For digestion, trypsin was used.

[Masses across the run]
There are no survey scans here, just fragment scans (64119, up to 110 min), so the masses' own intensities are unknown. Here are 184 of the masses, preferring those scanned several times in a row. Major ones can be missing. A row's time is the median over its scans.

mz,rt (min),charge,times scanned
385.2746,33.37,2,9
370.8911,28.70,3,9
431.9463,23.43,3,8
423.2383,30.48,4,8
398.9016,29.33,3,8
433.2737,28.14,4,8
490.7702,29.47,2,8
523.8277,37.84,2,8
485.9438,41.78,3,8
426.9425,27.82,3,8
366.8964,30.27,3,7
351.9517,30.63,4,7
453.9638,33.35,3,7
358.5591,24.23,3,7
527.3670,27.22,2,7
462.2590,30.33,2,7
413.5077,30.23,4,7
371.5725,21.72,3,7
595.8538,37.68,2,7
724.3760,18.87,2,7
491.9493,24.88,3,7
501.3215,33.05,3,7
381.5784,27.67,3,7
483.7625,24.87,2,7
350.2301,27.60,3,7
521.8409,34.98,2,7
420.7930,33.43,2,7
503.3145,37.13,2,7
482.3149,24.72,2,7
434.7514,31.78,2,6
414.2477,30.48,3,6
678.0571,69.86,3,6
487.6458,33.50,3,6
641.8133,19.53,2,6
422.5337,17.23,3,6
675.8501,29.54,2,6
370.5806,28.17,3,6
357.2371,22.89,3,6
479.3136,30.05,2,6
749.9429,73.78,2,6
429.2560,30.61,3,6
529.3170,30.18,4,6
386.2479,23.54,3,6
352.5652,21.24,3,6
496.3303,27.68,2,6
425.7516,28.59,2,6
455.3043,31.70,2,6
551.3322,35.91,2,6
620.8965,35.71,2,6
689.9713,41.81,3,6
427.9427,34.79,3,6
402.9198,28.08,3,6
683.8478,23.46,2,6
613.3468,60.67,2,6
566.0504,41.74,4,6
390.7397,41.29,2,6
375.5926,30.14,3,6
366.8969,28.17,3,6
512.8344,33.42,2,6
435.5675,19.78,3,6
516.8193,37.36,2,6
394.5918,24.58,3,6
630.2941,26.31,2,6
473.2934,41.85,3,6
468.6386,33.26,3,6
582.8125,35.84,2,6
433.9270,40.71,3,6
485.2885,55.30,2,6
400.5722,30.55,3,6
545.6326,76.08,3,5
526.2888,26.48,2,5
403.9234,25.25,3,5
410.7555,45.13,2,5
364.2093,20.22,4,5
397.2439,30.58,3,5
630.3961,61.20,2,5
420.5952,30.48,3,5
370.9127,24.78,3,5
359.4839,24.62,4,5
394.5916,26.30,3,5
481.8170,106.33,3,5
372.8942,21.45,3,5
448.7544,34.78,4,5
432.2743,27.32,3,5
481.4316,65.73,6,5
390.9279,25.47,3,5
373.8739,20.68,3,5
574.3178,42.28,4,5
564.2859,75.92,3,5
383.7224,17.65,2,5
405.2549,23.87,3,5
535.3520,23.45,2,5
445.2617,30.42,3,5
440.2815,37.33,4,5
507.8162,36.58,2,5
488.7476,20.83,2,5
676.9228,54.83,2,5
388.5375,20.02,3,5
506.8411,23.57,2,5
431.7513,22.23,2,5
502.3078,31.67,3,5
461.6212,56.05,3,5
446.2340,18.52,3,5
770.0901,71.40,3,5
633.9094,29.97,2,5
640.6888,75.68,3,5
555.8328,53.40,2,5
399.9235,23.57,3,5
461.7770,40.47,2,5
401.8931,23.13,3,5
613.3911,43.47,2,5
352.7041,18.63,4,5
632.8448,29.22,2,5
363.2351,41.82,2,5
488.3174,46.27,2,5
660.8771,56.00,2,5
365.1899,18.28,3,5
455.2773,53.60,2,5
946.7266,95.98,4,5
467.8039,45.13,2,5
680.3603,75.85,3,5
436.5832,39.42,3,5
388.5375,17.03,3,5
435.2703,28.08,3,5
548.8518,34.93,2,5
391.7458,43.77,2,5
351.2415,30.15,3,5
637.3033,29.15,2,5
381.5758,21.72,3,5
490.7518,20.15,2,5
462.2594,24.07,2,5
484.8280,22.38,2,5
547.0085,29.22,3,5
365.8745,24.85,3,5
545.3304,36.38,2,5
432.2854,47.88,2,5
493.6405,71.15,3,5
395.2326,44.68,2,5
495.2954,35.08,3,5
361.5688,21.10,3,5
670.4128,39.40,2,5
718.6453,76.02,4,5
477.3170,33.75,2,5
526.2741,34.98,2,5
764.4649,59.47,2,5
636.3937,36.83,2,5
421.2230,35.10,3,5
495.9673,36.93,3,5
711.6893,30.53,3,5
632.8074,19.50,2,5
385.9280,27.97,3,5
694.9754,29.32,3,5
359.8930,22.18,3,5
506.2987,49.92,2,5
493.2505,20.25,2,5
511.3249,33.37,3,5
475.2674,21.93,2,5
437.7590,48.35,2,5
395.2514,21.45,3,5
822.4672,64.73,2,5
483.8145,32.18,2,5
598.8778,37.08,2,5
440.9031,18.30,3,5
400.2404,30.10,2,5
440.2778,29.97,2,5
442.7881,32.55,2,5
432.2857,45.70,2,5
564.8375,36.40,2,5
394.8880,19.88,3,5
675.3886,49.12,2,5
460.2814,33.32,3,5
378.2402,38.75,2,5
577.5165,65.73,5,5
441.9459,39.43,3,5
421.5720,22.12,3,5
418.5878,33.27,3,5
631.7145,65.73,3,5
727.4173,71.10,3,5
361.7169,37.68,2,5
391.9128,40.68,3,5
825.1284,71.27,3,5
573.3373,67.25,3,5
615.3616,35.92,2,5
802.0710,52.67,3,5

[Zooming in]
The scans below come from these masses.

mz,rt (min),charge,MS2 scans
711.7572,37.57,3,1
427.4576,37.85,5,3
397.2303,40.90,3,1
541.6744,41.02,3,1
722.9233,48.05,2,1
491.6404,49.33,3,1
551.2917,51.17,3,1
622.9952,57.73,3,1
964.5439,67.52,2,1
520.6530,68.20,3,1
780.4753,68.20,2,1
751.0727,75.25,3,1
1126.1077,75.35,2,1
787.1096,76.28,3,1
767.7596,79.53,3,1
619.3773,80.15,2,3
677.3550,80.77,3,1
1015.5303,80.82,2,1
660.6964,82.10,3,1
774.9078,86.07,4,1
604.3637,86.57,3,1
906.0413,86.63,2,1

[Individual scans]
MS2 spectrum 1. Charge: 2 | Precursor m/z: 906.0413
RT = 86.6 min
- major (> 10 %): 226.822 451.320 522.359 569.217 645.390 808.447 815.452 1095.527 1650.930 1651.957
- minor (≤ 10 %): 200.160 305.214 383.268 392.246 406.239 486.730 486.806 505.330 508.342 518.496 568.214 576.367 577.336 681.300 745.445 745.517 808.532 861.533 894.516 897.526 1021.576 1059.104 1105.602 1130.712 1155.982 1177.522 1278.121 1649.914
Likeliest peptide: [TMTpro]-SLATLAEDALAK[TMTpro]
Conf.: 99%
What each peak is:
451.32	y(1)
522.36	y(2)
1021.58	y(7)
861.53	b(6)
1105.60	b(8)
392.25	b(1)
505.33	b(2)
576.37	b(3)
305.21	intact tag
897.53	precursor-NH3++

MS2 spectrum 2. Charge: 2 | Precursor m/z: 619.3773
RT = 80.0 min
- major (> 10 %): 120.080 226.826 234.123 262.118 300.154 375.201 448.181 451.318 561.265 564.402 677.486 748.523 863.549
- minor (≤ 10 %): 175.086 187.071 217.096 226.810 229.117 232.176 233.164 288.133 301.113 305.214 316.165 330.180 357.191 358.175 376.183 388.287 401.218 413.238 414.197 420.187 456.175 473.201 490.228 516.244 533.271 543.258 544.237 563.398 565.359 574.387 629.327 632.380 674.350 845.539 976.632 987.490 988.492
Likeliest peptide: NFIDAIIK[TMTpro]
Conf.: 99%
What each peak is:
564.40	y(2)
451.32	y(1)
234.12	a(2)
262.12	b(2)
863.55	y(5)
677.49	y(3)
375.20	b(3)
748.52	y(4)
300.15	int IDA
120.08	imm(F)
561.27	b(5)
490.23	b(4)
976.63	y(6)
229.12	int ID
376.18	int FID
357.19	b(3)-H2O
473.20	b(4)-NH3
358.18	b(3)-NH3
305.21	intact tag
544.24	b(5)-NH3
533.27	a(5)
845.54	y(5)-H2O
187.07	int DA
413.24	int IDAI
674.35	b(6)
543.26	b(5)-H2O

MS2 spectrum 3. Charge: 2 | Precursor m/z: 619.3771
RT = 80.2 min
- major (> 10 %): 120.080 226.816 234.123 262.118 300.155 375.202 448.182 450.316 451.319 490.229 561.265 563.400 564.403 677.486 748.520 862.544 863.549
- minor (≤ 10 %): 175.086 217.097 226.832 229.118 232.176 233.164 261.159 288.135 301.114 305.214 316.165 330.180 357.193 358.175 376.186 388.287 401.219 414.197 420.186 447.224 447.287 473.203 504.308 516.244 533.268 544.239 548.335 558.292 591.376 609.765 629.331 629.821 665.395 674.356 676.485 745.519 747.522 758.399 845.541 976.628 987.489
The same precursor as scan 2 and at about the same time. Recurring here: that scan's b(4), b(5), y(1), y(2), y(3), y(4), y(5) and y(6).
Likeliest peptide: NFIDAIIK[TMTpro]
Conf.: 99%
What each peak is:
564.40	y(2)
234.12	a(2)
451.32	y(1)
262.12	b(2)
863.55	y(5)
375.20	b(3)
677.49	y(3)
300.16	int IDA
748.52	y(4)
120.08	imm(F)
561.27	b(5)
490.23	b(4)
976.63	y(6)
358.18	b(3)-NH3
376.19	int FID
305.21	intact tag
229.12	int ID
233.16	int FI-CO
473.20	b(4)-NH3
357.19	b(3)-H2O
447.22	int FIDA
533.27	a(5)
544.24	b(5)-NH3
845.54	y(5)-H2O
261.16	int FI

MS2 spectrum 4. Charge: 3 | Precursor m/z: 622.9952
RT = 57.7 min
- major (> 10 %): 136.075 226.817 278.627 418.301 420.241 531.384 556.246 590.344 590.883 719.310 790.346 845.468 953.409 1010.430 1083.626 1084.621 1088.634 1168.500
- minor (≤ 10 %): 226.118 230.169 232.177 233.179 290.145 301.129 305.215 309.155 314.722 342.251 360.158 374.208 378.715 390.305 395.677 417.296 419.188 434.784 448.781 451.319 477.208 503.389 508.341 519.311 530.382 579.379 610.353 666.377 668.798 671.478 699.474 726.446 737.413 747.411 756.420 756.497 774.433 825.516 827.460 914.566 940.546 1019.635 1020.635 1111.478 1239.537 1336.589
Likeliest peptide: [TMTpro]-LIPAGTGYAYHQ[Deamidated]DR
Conf.: 99%
What each peak is:
531.38	b(2)
418.30	b(1)
790.35	y(6)
719.31	y(5)
556.25	y(4)
1010.43	y(8)
136.08	imm(Y)
1168.50	y(10)
953.41	y(7)
278.63	y(4)++
914.57	b(7)
1239.54	y(11)
1336.59	y(12)
756.50	b(5)
699.47	b(4)
419.19	y(3)
390.31	a(1)
290.15	y(2)
360.16	y(5)++
305.22	intact tag
503.39	a(2)
1111.48	y(9)
226.12	int PAG
395.68	y(6)++
477.21	y(7)++
301.13	int YH
668.80	y(12)++
671.48	a(4)

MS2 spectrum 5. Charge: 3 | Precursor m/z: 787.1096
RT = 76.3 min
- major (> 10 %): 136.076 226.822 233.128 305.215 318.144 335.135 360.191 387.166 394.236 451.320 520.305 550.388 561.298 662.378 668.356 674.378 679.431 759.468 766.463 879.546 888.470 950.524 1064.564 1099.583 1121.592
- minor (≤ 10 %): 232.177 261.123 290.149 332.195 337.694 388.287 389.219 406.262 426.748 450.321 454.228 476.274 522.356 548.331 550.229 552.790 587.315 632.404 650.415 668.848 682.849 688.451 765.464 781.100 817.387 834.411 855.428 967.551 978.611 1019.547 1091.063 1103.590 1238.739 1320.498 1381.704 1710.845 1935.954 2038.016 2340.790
Likeliest peptide: [TMTpro]-TNPGLYNGPYVISEVK[TMTpro]
Conf.: 99%
What each peak is:
451.32	y(1)
766.46	y(4)
550.39	y(2)
879.55	y(5)
520.31	b(2)
674.38	b(4)
1121.59	b(8)
950.52	b(6)
1064.56	b(7)
679.43	y(3)
233.13	int PY-CO
136.08	imm(Y)
318.14	int GPY
305.22	intact tag
360.19	int PYV
335.14	int YNG
978.61	y(6)
406.26	b(1)
261.12	int PY
1103.59	b(8)-H2O
781.10	precursor-H2O+++
1238.74	y(8)
1381.70	b(10)

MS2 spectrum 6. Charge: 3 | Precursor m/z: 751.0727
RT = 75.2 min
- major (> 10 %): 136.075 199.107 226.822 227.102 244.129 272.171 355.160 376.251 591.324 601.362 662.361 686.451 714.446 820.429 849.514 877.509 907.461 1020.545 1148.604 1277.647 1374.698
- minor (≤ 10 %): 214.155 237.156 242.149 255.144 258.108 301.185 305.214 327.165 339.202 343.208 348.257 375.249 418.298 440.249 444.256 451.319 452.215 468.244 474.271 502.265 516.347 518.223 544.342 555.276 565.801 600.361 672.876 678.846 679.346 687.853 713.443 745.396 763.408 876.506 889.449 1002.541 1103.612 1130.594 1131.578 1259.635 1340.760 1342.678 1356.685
Likeliest peptide: [TMTpro]-APAGLYPEQLSGTAFTAPR
Conf.: 99%
What each peak is:
714.45	b(5)
907.46	y(9)
877.51	b(6)
601.36	b(4)
376.25	b(1)
355.16	int PEQ
1374.70	y(13)
820.43	y(8)
136.08	imm(Y)
1020.55	y(10)
227.10	int PE
686.45	a(5)
1148.60	y(11)
849.51	a(6)
1277.65	y(12)
591.32	y(5)
662.36	y(6)
272.17	y(2)
199.11	int PE-CO
763.41	y(7)
544.34	b(3)
255.14	y(2)-NH3
444.26	y(4)
343.21	y(3)
1131.58	y(11)-NH3
468.24	int PEQL
889.45	y(9)-H2O
348.26	a(1)
305.21	intact tag
1103.61	b(8)
1356.69	y(13)-H2O
565.80	y(11)-H2O++
687.85	y(13)++
679.35	y(13)-NH3++
1259.64	y(12)-H2O
258.11	int EQ
1130.59	y(11)-H2O
1002.54	y(10)-H2O
502.27	y(10)-NH3++
339.20	int PAGL
678.85	y(13)-H2O++
745.40	precursor-NH3+++
518.22	int YPEQ
214.16	int QL-CO
555.28	int PEQLS
242.15	int QL
516.35	a(3)

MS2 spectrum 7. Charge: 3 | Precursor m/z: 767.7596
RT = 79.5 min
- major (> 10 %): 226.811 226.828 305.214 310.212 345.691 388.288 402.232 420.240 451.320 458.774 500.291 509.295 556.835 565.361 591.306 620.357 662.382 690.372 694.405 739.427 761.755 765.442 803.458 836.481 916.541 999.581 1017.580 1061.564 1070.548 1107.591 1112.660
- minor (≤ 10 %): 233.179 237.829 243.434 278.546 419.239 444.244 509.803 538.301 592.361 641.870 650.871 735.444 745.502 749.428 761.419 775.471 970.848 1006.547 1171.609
Likeliest peptide: [TMTpro]-N[Deamidated]GGGVILTITSM[Oxidation]AAENK[TMTpro]
Conf.: 99%
What each peak is:
690.37	b(5)
803.46	b(6)
694.41	y(3)
451.32	y(1)
765.44	y(4)
565.36	y(2)
916.54	b(7)
999.58	b(8)-H2O
1017.58	b(8)
420.24	b(1)
836.48	y(5)
761.76	precursor-H2O+++
591.31	b(4)
305.21	intact tag
1107.59	y(8)-CH4SO
1070.55	y(7)
1112.66	b(9)-H2O
662.38	a(5)
1006.55	y(7)-CH4SO

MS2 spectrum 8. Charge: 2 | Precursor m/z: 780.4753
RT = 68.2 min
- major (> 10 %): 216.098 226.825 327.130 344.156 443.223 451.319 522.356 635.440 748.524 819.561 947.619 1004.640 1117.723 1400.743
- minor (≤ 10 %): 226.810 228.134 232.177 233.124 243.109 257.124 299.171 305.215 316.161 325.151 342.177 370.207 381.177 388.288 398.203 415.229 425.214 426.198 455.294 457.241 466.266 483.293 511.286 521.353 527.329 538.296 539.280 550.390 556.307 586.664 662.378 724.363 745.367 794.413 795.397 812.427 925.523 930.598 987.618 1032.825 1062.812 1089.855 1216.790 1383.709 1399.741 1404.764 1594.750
Likeliest peptide: TNQVLGQALLAK[TMTpro]
Conf.: 99%
What each peak is:
522.36	y(2)
451.32	y(1)
635.44	y(3)
344.16	b(3)
1004.64	y(7)
819.56	y(5)
748.52	y(4)
443.22	b(4)
1117.72	y(8)
216.10	b(2)
947.62	y(6)
327.13	b(3)-NH3
305.22	intact tag
556.31	b(5)
243.11	int NQ
342.18	int NQV
370.21	int LGQA
415.23	a(4)
930.60	y(6)-NH3
426.20	b(4)-NH3
812.43	b(8)
987.62	y(7)-NH3
299.17	int LGQ
316.16	a(3)
794.41	b(8)-H2O
724.36	b(7)-NH3
538.30	b(5)-H2O
539.28	b(5)-NH3
228.13	int QV
1216.79	y(9)
795.40	b(8)-NH3
425.21	b(4)-H2O
257.12	int GQA

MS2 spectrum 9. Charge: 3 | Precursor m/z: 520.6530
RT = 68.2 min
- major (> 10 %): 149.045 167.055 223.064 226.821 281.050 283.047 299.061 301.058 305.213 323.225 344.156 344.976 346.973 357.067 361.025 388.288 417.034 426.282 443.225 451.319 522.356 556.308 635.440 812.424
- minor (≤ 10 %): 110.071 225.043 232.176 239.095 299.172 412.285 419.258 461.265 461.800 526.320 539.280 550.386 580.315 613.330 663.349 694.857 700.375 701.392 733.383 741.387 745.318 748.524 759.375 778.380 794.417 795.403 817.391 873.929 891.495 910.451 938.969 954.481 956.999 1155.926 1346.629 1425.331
Same neutral mass as scan 8, at another charge and at about the same time. Shared peaks include scan 8's b(3), b(4), b(5), b(8), y(1), y(2), y(3) and y(4).
Likeliest peptide: TNQVLGQALLAK[TMTpro]
Conf.: 99%
What each peak is:
522.36	y(2)
451.32	y(1)
635.44	y(3)
305.21	intact tag
344.16	b(3)
812.42	b(8)
443.23	b(4)
556.31	b(5)
795.40	b(8)-NH3
741.39	b(7)
748.52	y(4)
299.17	int LGQ
794.42	b(8)-H2O
613.33	b(6)
539.28	b(5)-NH3

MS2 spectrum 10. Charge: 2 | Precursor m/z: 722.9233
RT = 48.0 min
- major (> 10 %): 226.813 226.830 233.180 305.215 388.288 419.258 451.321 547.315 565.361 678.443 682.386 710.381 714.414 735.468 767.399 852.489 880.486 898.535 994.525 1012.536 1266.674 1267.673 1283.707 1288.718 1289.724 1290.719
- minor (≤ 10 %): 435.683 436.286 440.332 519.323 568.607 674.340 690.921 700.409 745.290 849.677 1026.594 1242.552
Likeliest peptide: [TMTpro]-NQYGLNK[TMTpro]
Conf.: 99%
What each peak is:
735.47	y(4)
419.26	b(1)
710.38	b(3)
565.36	y(2)
547.32	b(2)
305.22	intact tag
880.49	b(5)
898.54	y(5)
852.49	a(5)
994.53	b(6)
767.40	b(4)
451.32	y(1)
678.44	y(3)
714.41	precursor-NH3++
682.39	a(3)
519.32	a(2)
1026.59	y(6)

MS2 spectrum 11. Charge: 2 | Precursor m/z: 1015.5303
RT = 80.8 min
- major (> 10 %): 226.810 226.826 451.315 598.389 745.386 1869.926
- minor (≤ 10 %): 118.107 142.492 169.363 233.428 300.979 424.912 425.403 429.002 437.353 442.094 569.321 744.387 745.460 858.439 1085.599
Likeliest peptide: [TMTpro]-EYFNSPDQFFK[TMTpro]
Conf.: 99%
What each peak is:
451.32	y(1)
598.39	y(2)
1085.60	y(6)
858.44	b(4)
745.46	y(3)
744.39	b(3)
569.32	a(2)

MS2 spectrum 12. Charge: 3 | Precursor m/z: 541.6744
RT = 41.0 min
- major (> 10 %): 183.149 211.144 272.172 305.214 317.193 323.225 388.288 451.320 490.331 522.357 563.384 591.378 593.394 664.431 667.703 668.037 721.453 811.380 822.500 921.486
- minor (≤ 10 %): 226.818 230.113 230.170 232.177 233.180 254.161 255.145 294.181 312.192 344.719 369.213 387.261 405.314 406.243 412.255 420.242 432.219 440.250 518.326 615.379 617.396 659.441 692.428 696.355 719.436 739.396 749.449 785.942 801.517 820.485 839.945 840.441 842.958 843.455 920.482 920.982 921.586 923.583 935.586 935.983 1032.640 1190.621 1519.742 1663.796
Likeliest peptide: TGK[TMTpro]PLTGAAAK[TMTpro]
Conf.: 99%
What each peak is:
591.38	b(3)
522.36	y(2)
593.39	y(3)
451.32	y(1)
721.45	y(5)
822.50	y(6)
305.21	intact tag
664.43	y(4)
563.38	a(3)
312.19	int PLT
294.18	int PLT-H2O
230.11	int TGA
369.21	int PLTG
440.25	int PLTGA
344.72	b(4)++
801.52	b(5)
935.59	y(7)
1032.64	y(8)

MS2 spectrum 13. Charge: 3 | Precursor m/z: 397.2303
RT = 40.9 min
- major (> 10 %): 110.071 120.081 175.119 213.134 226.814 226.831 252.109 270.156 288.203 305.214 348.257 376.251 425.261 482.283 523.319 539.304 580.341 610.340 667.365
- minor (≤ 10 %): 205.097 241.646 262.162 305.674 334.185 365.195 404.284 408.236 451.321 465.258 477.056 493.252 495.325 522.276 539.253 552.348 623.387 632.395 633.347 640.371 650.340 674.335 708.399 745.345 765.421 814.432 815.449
Likeliest peptide: [TMTpro]-AFGAGGHLR
Conf.: 65%
Also possible: [TMTpro]-AFGAGGHIR (35%)
Leucine and isoleucine cannot be told apart here.
What each peak is under the best match:
376.25	b(1)
580.34	b(3)
539.30	y(5)
120.08	imm(F)
667.37	y(7)
523.32	b(2)
610.34	y(6)
270.16	y(5)++
175.12	y(1)
348.26	a(1)
482.28	y(4)
288.20	y(2)
110.07	imm(H)
213.13	y(3)++
305.21	intact tag
252.11	int GGH
425.26	y(3)
305.67	y(6)++
522.28	y(5)-NH3
814.43	y(8)
241.65	y(4)++
495.33	a(2)
408.24	y(3)-NH3
365.20	int GGHL
552.35	a(3)
334.19	y(7)++
650.34	y(7)-NH3
205.10	int FG
465.26	y(4)-NH3
765.42	b(6)
708.40	b(5)

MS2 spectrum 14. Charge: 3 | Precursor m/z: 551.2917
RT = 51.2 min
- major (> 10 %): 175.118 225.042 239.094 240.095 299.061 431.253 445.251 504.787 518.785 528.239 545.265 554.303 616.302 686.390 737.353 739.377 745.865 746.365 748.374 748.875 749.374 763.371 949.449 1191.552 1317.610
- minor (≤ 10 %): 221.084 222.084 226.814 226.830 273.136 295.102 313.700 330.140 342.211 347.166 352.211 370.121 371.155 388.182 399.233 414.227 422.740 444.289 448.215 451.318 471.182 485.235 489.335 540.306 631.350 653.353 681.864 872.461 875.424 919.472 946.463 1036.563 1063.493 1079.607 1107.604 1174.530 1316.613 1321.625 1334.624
Likeliest peptide: [TMTpro]-RQNWFAPTGDR
Conf.: 99%
What each peak is:
175.12	y(1)
545.27	y(5)
616.30	y(6)
763.37	y(7)
554.30	b(6)++
686.39	b(3)-NH3
518.79	b(5)++
739.38	b(10)++
528.24	y(5)-NH3
949.45	y(8)
445.25	b(4)++
1191.55	y(10)
1063.49	y(9)
872.46	b(4)-NH3
273.14	y(5)++
448.22	y(4)
352.21	b(3)++
653.35	b(8)++
371.16	int PTGD
330.14	y(3)-NH3
681.86	b(9)++
347.17	y(3)
1174.53	y(10)-NH3
1079.61	a(6)
1107.60	b(6)
1036.56	b(5)

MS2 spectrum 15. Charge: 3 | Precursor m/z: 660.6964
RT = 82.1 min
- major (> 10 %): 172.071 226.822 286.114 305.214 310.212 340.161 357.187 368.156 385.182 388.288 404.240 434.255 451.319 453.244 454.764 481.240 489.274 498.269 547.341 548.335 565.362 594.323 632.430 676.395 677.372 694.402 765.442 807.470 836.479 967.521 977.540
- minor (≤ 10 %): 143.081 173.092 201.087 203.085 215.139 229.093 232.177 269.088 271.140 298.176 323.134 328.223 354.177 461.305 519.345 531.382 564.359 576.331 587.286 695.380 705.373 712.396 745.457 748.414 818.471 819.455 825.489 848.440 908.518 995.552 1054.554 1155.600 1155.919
Against scan 7, the neutral mass is about 321.19 Da lighter. The peaks in common include scan 7's y(1), y(2), y(3), y(4) and y(5).
Likeliest peptide: NGGGVILTITSMAAENK[TMTpro]
Conf.: 99%
What each peak is:
565.36	y(2)
694.40	y(3)
451.32	y(1)
765.44	y(4)
286.11	b(4)
836.48	y(5)
385.18	b(5)
368.16	b(5)-NH3
305.21	intact tag
548.34	y(2)-NH3
357.19	a(5)
677.37	y(3)-NH3
498.27	b(6)
676.40	y(3)-H2O
172.07	b(2)
481.24	b(6)-NH3
594.32	b(7)-NH3
807.47	b(9)-H2O
310.21	int ILT-H2O
967.52	y(6)
712.40	b(8)
1054.55	y(7)
143.08	int AA
819.46	y(5)-NH3
229.09	b(3)
215.14	int LT
271.14	int GGGV
328.22	int ILT
995.55	b(11)-H2O
201.09	int AE
748.41	y(4)-NH3
173.09	int AE-CO
269.09	b(4)-NH3
1155.60	y(8)
908.52	b(10)-H2O
203.09	int MA
818.47	y(5)-H2O
825.49	b(9)

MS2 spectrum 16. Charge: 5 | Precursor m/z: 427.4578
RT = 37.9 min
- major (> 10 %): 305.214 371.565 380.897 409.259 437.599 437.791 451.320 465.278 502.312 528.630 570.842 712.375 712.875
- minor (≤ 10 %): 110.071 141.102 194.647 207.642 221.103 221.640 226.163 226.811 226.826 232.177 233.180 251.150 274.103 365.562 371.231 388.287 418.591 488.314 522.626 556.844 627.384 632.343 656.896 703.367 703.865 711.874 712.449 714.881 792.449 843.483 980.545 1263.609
Likeliest peptide: [TMTpro]-HK[TMTpro]EHLGTGDVK[TMTpro]
Conf.: 98%
What each peak is:
451.32	y(1)
528.63	b(9)+++
380.90	b(4)+++
502.31	b(3)++
570.84	b(4)++
305.21	intact tag
437.60	b(6)+++
437.79	b(2)++
110.07	imm(H)
418.59	b(5)+++
226.16	y(1)++
274.10	int TGD
627.38	b(5)++
251.15	int HL
792.45	b(9)++
221.64	b(1)++

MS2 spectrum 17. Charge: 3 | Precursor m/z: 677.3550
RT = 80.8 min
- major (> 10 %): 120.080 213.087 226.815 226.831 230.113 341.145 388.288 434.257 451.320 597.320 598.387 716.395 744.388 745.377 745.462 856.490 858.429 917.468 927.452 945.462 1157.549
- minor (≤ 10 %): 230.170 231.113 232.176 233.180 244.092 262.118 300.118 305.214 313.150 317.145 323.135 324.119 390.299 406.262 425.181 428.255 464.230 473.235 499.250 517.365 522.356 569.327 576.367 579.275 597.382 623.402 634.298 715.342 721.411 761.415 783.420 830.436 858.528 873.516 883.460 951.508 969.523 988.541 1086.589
Same neutral mass as scan 11, in a different charge state and at about the same time. The peaks in common include that scan's b(3), b(4), y(1), y(2) and y(3).
Likeliest peptide: [TMTpro]-EYFNSPDQFFK[TMTpro]
Conf.: 99%
What each peak is:
451.32	y(1)
598.39	y(2)
597.32	b(2)
858.43	b(4)
744.39	b(3)
120.08	imm(F)
945.46	b(5)
434.26	b(1)
341.15	int PDQ
745.46	y(3)
917.47	a(5)
213.09	int PD
927.45	b(5)-H2O
716.40	a(3)
1157.55	b(7)
856.49	y(4)-NH3
569.33	a(2)
830.44	a(4)
305.21	intact tag
300.12	int SPD
988.54	y(5)
873.52	y(4)
406.26	a(1)
425.18	int YFN
244.09	int DQ
262.12	int FN

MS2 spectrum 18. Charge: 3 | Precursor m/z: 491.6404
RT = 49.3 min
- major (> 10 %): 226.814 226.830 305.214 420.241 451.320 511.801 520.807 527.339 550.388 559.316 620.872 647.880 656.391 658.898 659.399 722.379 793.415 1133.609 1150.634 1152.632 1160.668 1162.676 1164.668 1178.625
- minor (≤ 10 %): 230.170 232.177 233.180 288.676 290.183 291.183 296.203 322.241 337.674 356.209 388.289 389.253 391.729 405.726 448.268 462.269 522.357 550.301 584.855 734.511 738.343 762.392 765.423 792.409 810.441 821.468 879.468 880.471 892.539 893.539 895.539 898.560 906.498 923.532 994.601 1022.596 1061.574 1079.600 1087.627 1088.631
Likeliest peptide: [TMTpro]-DRYAIVK[TMTpro]
Conf.: 99%
What each peak is:
451.32	y(1)
550.39	y(2)
793.42	b(4)-NH3
722.38	b(3)-NH3
420.24	b(1)
305.21	intact tag
559.32	b(2)-NH3
527.34	y(6)++
511.80	b(6)++
288.68	b(2)++
906.50	b(5)-NH3
994.60	a(6)
405.73	b(4)++
1022.60	b(6)
734.51	y(4)
462.27	b(5)++
923.53	b(5)
810.44	b(4)

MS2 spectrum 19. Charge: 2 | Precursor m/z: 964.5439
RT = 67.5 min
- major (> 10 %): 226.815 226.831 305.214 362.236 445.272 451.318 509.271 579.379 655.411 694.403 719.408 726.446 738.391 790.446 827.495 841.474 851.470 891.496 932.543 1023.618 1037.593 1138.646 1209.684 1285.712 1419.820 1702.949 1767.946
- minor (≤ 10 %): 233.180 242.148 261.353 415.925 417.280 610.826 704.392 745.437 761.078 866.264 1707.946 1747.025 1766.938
Likeliest peptide: [TMTpro]-GM[Oxidation]PIATPVFDGAK[TMTpro]
Conf.: 99%
What each peak is:
932.54	precursor-CH4SO++
1037.59	y(7)
579.38	y(3)
509.27	b(2)
445.27	b(2)-CH4SO
451.32	y(1)
827.50	b(6)-CH4SO
790.45	b(5)
726.45	b(5)-CH4SO
1138.65	y(8)
655.41	b(4)-CH4SO
1209.68	y(9)
1419.82	y(11)
891.50	b(6)
841.47	y(5)
719.41	b(4)
362.24	b(1)
694.40	y(4)
305.21	intact tag
1023.62	b(8)-CH4SO
1285.71	b(10)-CH4SO

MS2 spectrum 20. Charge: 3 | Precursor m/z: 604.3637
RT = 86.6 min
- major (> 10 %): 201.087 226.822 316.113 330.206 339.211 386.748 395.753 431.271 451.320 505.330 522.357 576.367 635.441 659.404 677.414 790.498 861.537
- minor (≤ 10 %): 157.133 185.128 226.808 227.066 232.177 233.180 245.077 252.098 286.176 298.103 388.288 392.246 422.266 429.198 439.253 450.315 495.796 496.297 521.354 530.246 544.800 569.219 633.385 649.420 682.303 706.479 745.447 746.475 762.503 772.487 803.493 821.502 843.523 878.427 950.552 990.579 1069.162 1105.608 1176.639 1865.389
Same neutral mass as scan 1, at another charge and at about the same time. Recurring here: scan 1's b(1), b(2), b(3), b(6), b(8), y(1) and y(2).
Likeliest peptide: [TMTpro]-SLATLAEDALAK[TMTpro]
Conf.: 99%
What each peak is:
522.36	y(2)
677.41	b(4)
451.32	y(1)
659.40	b(4)-H2O
790.50	b(5)
576.37	b(3)
635.44	y(3)
316.11	int AED
861.54	b(6)
505.33	b(2)
201.09	int AE
772.49	b(5)-H2O
821.50	y(5)
706.48	y(4)
392.25	b(1)
1105.61	b(8)
429.20	int LAED
185.13	int LA
1176.64	b(9)
762.50	a(5)
298.10	int AED-H2O
245.08	int ED
157.13	int LA-CO
990.58	b(7)
227.07	int ED-H2O
649.42	a(4)
286.18	int LAT
950.55	y(6)
843.52	b(6)-H2O
803.49	y(5)-H2O

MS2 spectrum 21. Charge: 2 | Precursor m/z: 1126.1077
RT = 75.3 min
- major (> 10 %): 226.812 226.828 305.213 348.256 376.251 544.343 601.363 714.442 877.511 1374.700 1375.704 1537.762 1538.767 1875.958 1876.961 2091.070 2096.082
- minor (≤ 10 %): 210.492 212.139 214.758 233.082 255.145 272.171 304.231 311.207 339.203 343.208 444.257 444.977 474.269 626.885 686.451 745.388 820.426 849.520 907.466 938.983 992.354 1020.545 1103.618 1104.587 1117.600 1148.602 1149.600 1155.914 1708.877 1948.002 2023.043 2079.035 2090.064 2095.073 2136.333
Same neutral mass as scan 6, in a different charge state and at about the same time. Shared peaks include scan 6's y(2), y(3), y(4), y(8), y(9), y(10), y(11) and y(13).
Likeliest peptide: [TMTpro]-APAGLYPEQLSGTAFTAPR
Conf.: 99%
What each peak is:
376.25	b(1)
1375.70	y(13) isotope
1374.70	y(13)
348.26	a(1)
877.51	b(6)
1875.96	y(18)
1538.77	y(14) isotope
714.44	b(5)
305.21	intact tag
1537.76	y(14)
544.34	b(3)
601.36	b(4)
686.45	a(5)
907.47	y(9)
849.52	a(6)
272.17	y(2)
820.43	y(8)
343.21	y(3)
1117.60	precursor-NH3++
1149.60	y(11) isotope
339.20	int PAGL
1020.55	y(10)
1148.60	y(11)
255.15	y(2)-NH3
444.26	y(4)

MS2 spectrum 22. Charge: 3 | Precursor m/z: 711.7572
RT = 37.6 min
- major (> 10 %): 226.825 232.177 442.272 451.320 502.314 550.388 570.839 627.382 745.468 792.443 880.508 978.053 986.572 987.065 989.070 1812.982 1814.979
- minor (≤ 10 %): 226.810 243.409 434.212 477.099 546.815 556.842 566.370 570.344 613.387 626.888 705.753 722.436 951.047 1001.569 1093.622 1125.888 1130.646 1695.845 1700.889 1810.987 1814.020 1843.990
The same neutral mass as scan 16, at another charge and at about the same time. Recurring here: scan 16's b(3)++, b(4)++, b(5)++, b(9)++ and y(1).
Likeliest peptide: [TMTpro]-HK[TMTpro]EHLGTGDVK[TMTpro]
Conf.: 99%
What each peak is:
570.84	b(4)++
550.39	y(2)
880.51	y(6)
792.44	b(9)++
451.32	y(1)
627.38	b(5)++
502.31	b(3)++
442.27	b(1)
705.75	precursor-H2O+++
722.44	y(4)
1130.65	y(8)

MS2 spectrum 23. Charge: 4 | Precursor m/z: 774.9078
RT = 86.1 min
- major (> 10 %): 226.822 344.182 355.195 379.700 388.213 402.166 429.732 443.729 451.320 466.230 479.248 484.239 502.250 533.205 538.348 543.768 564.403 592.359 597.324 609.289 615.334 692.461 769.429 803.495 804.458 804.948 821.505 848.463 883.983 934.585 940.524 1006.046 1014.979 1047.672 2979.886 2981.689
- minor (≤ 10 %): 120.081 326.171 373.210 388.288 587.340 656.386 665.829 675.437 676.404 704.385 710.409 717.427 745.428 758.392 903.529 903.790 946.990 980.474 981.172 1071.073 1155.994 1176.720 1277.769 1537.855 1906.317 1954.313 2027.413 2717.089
Likeliest peptide: [TMTpro]-MHGGAQAEMIASAPEEIRDLFSK[TMTpro]
Conf.: 99%
What each peak is:
451.32	y(1)
543.77	b(8)++
443.73	b(6)++
883.98	y(13)++
479.25	b(7)++
609.29	b(9)++
769.43	y(10)++
848.46	y(12)++
940.52	y(14)++
344.18	b(4)++
804.95	y(11)++
379.70	b(5)++
1006.05	y(15)++
538.35	y(2)
758.39	b(5)
665.83	b(10)++
120.08	imm(F)
1537.86	y(10)
656.39	y(8)++

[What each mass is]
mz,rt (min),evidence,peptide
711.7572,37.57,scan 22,[TMTpro]-HK[TMTpro]EHLGTGDVK[TMTpro]
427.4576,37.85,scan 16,[TMTpro]-HK[TMTpro]EHLGTGDVK[TMTpro]
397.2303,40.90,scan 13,[TMTpro]-AFGAGGHLR (I or L uncertain)
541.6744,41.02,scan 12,TGK[TMTpro]PLTGAAAK[TMTpro]
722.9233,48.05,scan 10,[TMTpro]-NQYGLNK[TMTpro]
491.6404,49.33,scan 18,[TMTpro]-DRYAIVK[TMTpro]
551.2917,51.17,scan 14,[TMTpro]-RQNWFAPTGDR
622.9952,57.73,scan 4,[TMTpro]-LIPAGTGYAYHQ[Deamidated]DR
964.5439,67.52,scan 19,[TMTpro]-GM[Oxidation]PIATPVFDGAK[TMTpro]
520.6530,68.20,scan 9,TNQVLGQALLAK[TMTpro]
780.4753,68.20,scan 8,TNQVLGQALLAK[TMTpro]
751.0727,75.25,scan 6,[TMTpro]-APAGLYPEQLSGTAFTAPR
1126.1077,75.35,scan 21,[TMTpro]-APAGLYPEQLSGTAFTAPR
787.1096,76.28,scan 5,[TMTpro]-TNPGLYNGPYVISEVK[TMTpro]
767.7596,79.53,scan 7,[TMTpro]-N[Deamidated]GGGVILTITSM[Oxidation]AAENK[TMTpro]
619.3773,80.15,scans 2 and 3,NFIDAIIK[TMTpro]
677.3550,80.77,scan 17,[TMTpro]-EYFNSPDQFFK[TMTpro]
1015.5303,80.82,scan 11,[TMTpro]-EYFNSPDQFFK[TMTpro]
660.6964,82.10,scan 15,NGGGVILTITSMAAENK[TMTpro]
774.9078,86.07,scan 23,[TMTpro]-MHGGAQAEMIASAPEEIRDLFSK[TMTpro]
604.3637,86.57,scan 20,[TMTpro]-SLATLAEDALAK[TMTpro]
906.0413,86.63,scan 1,[TMTpro]-SLATLAEDALAK[TMTpro]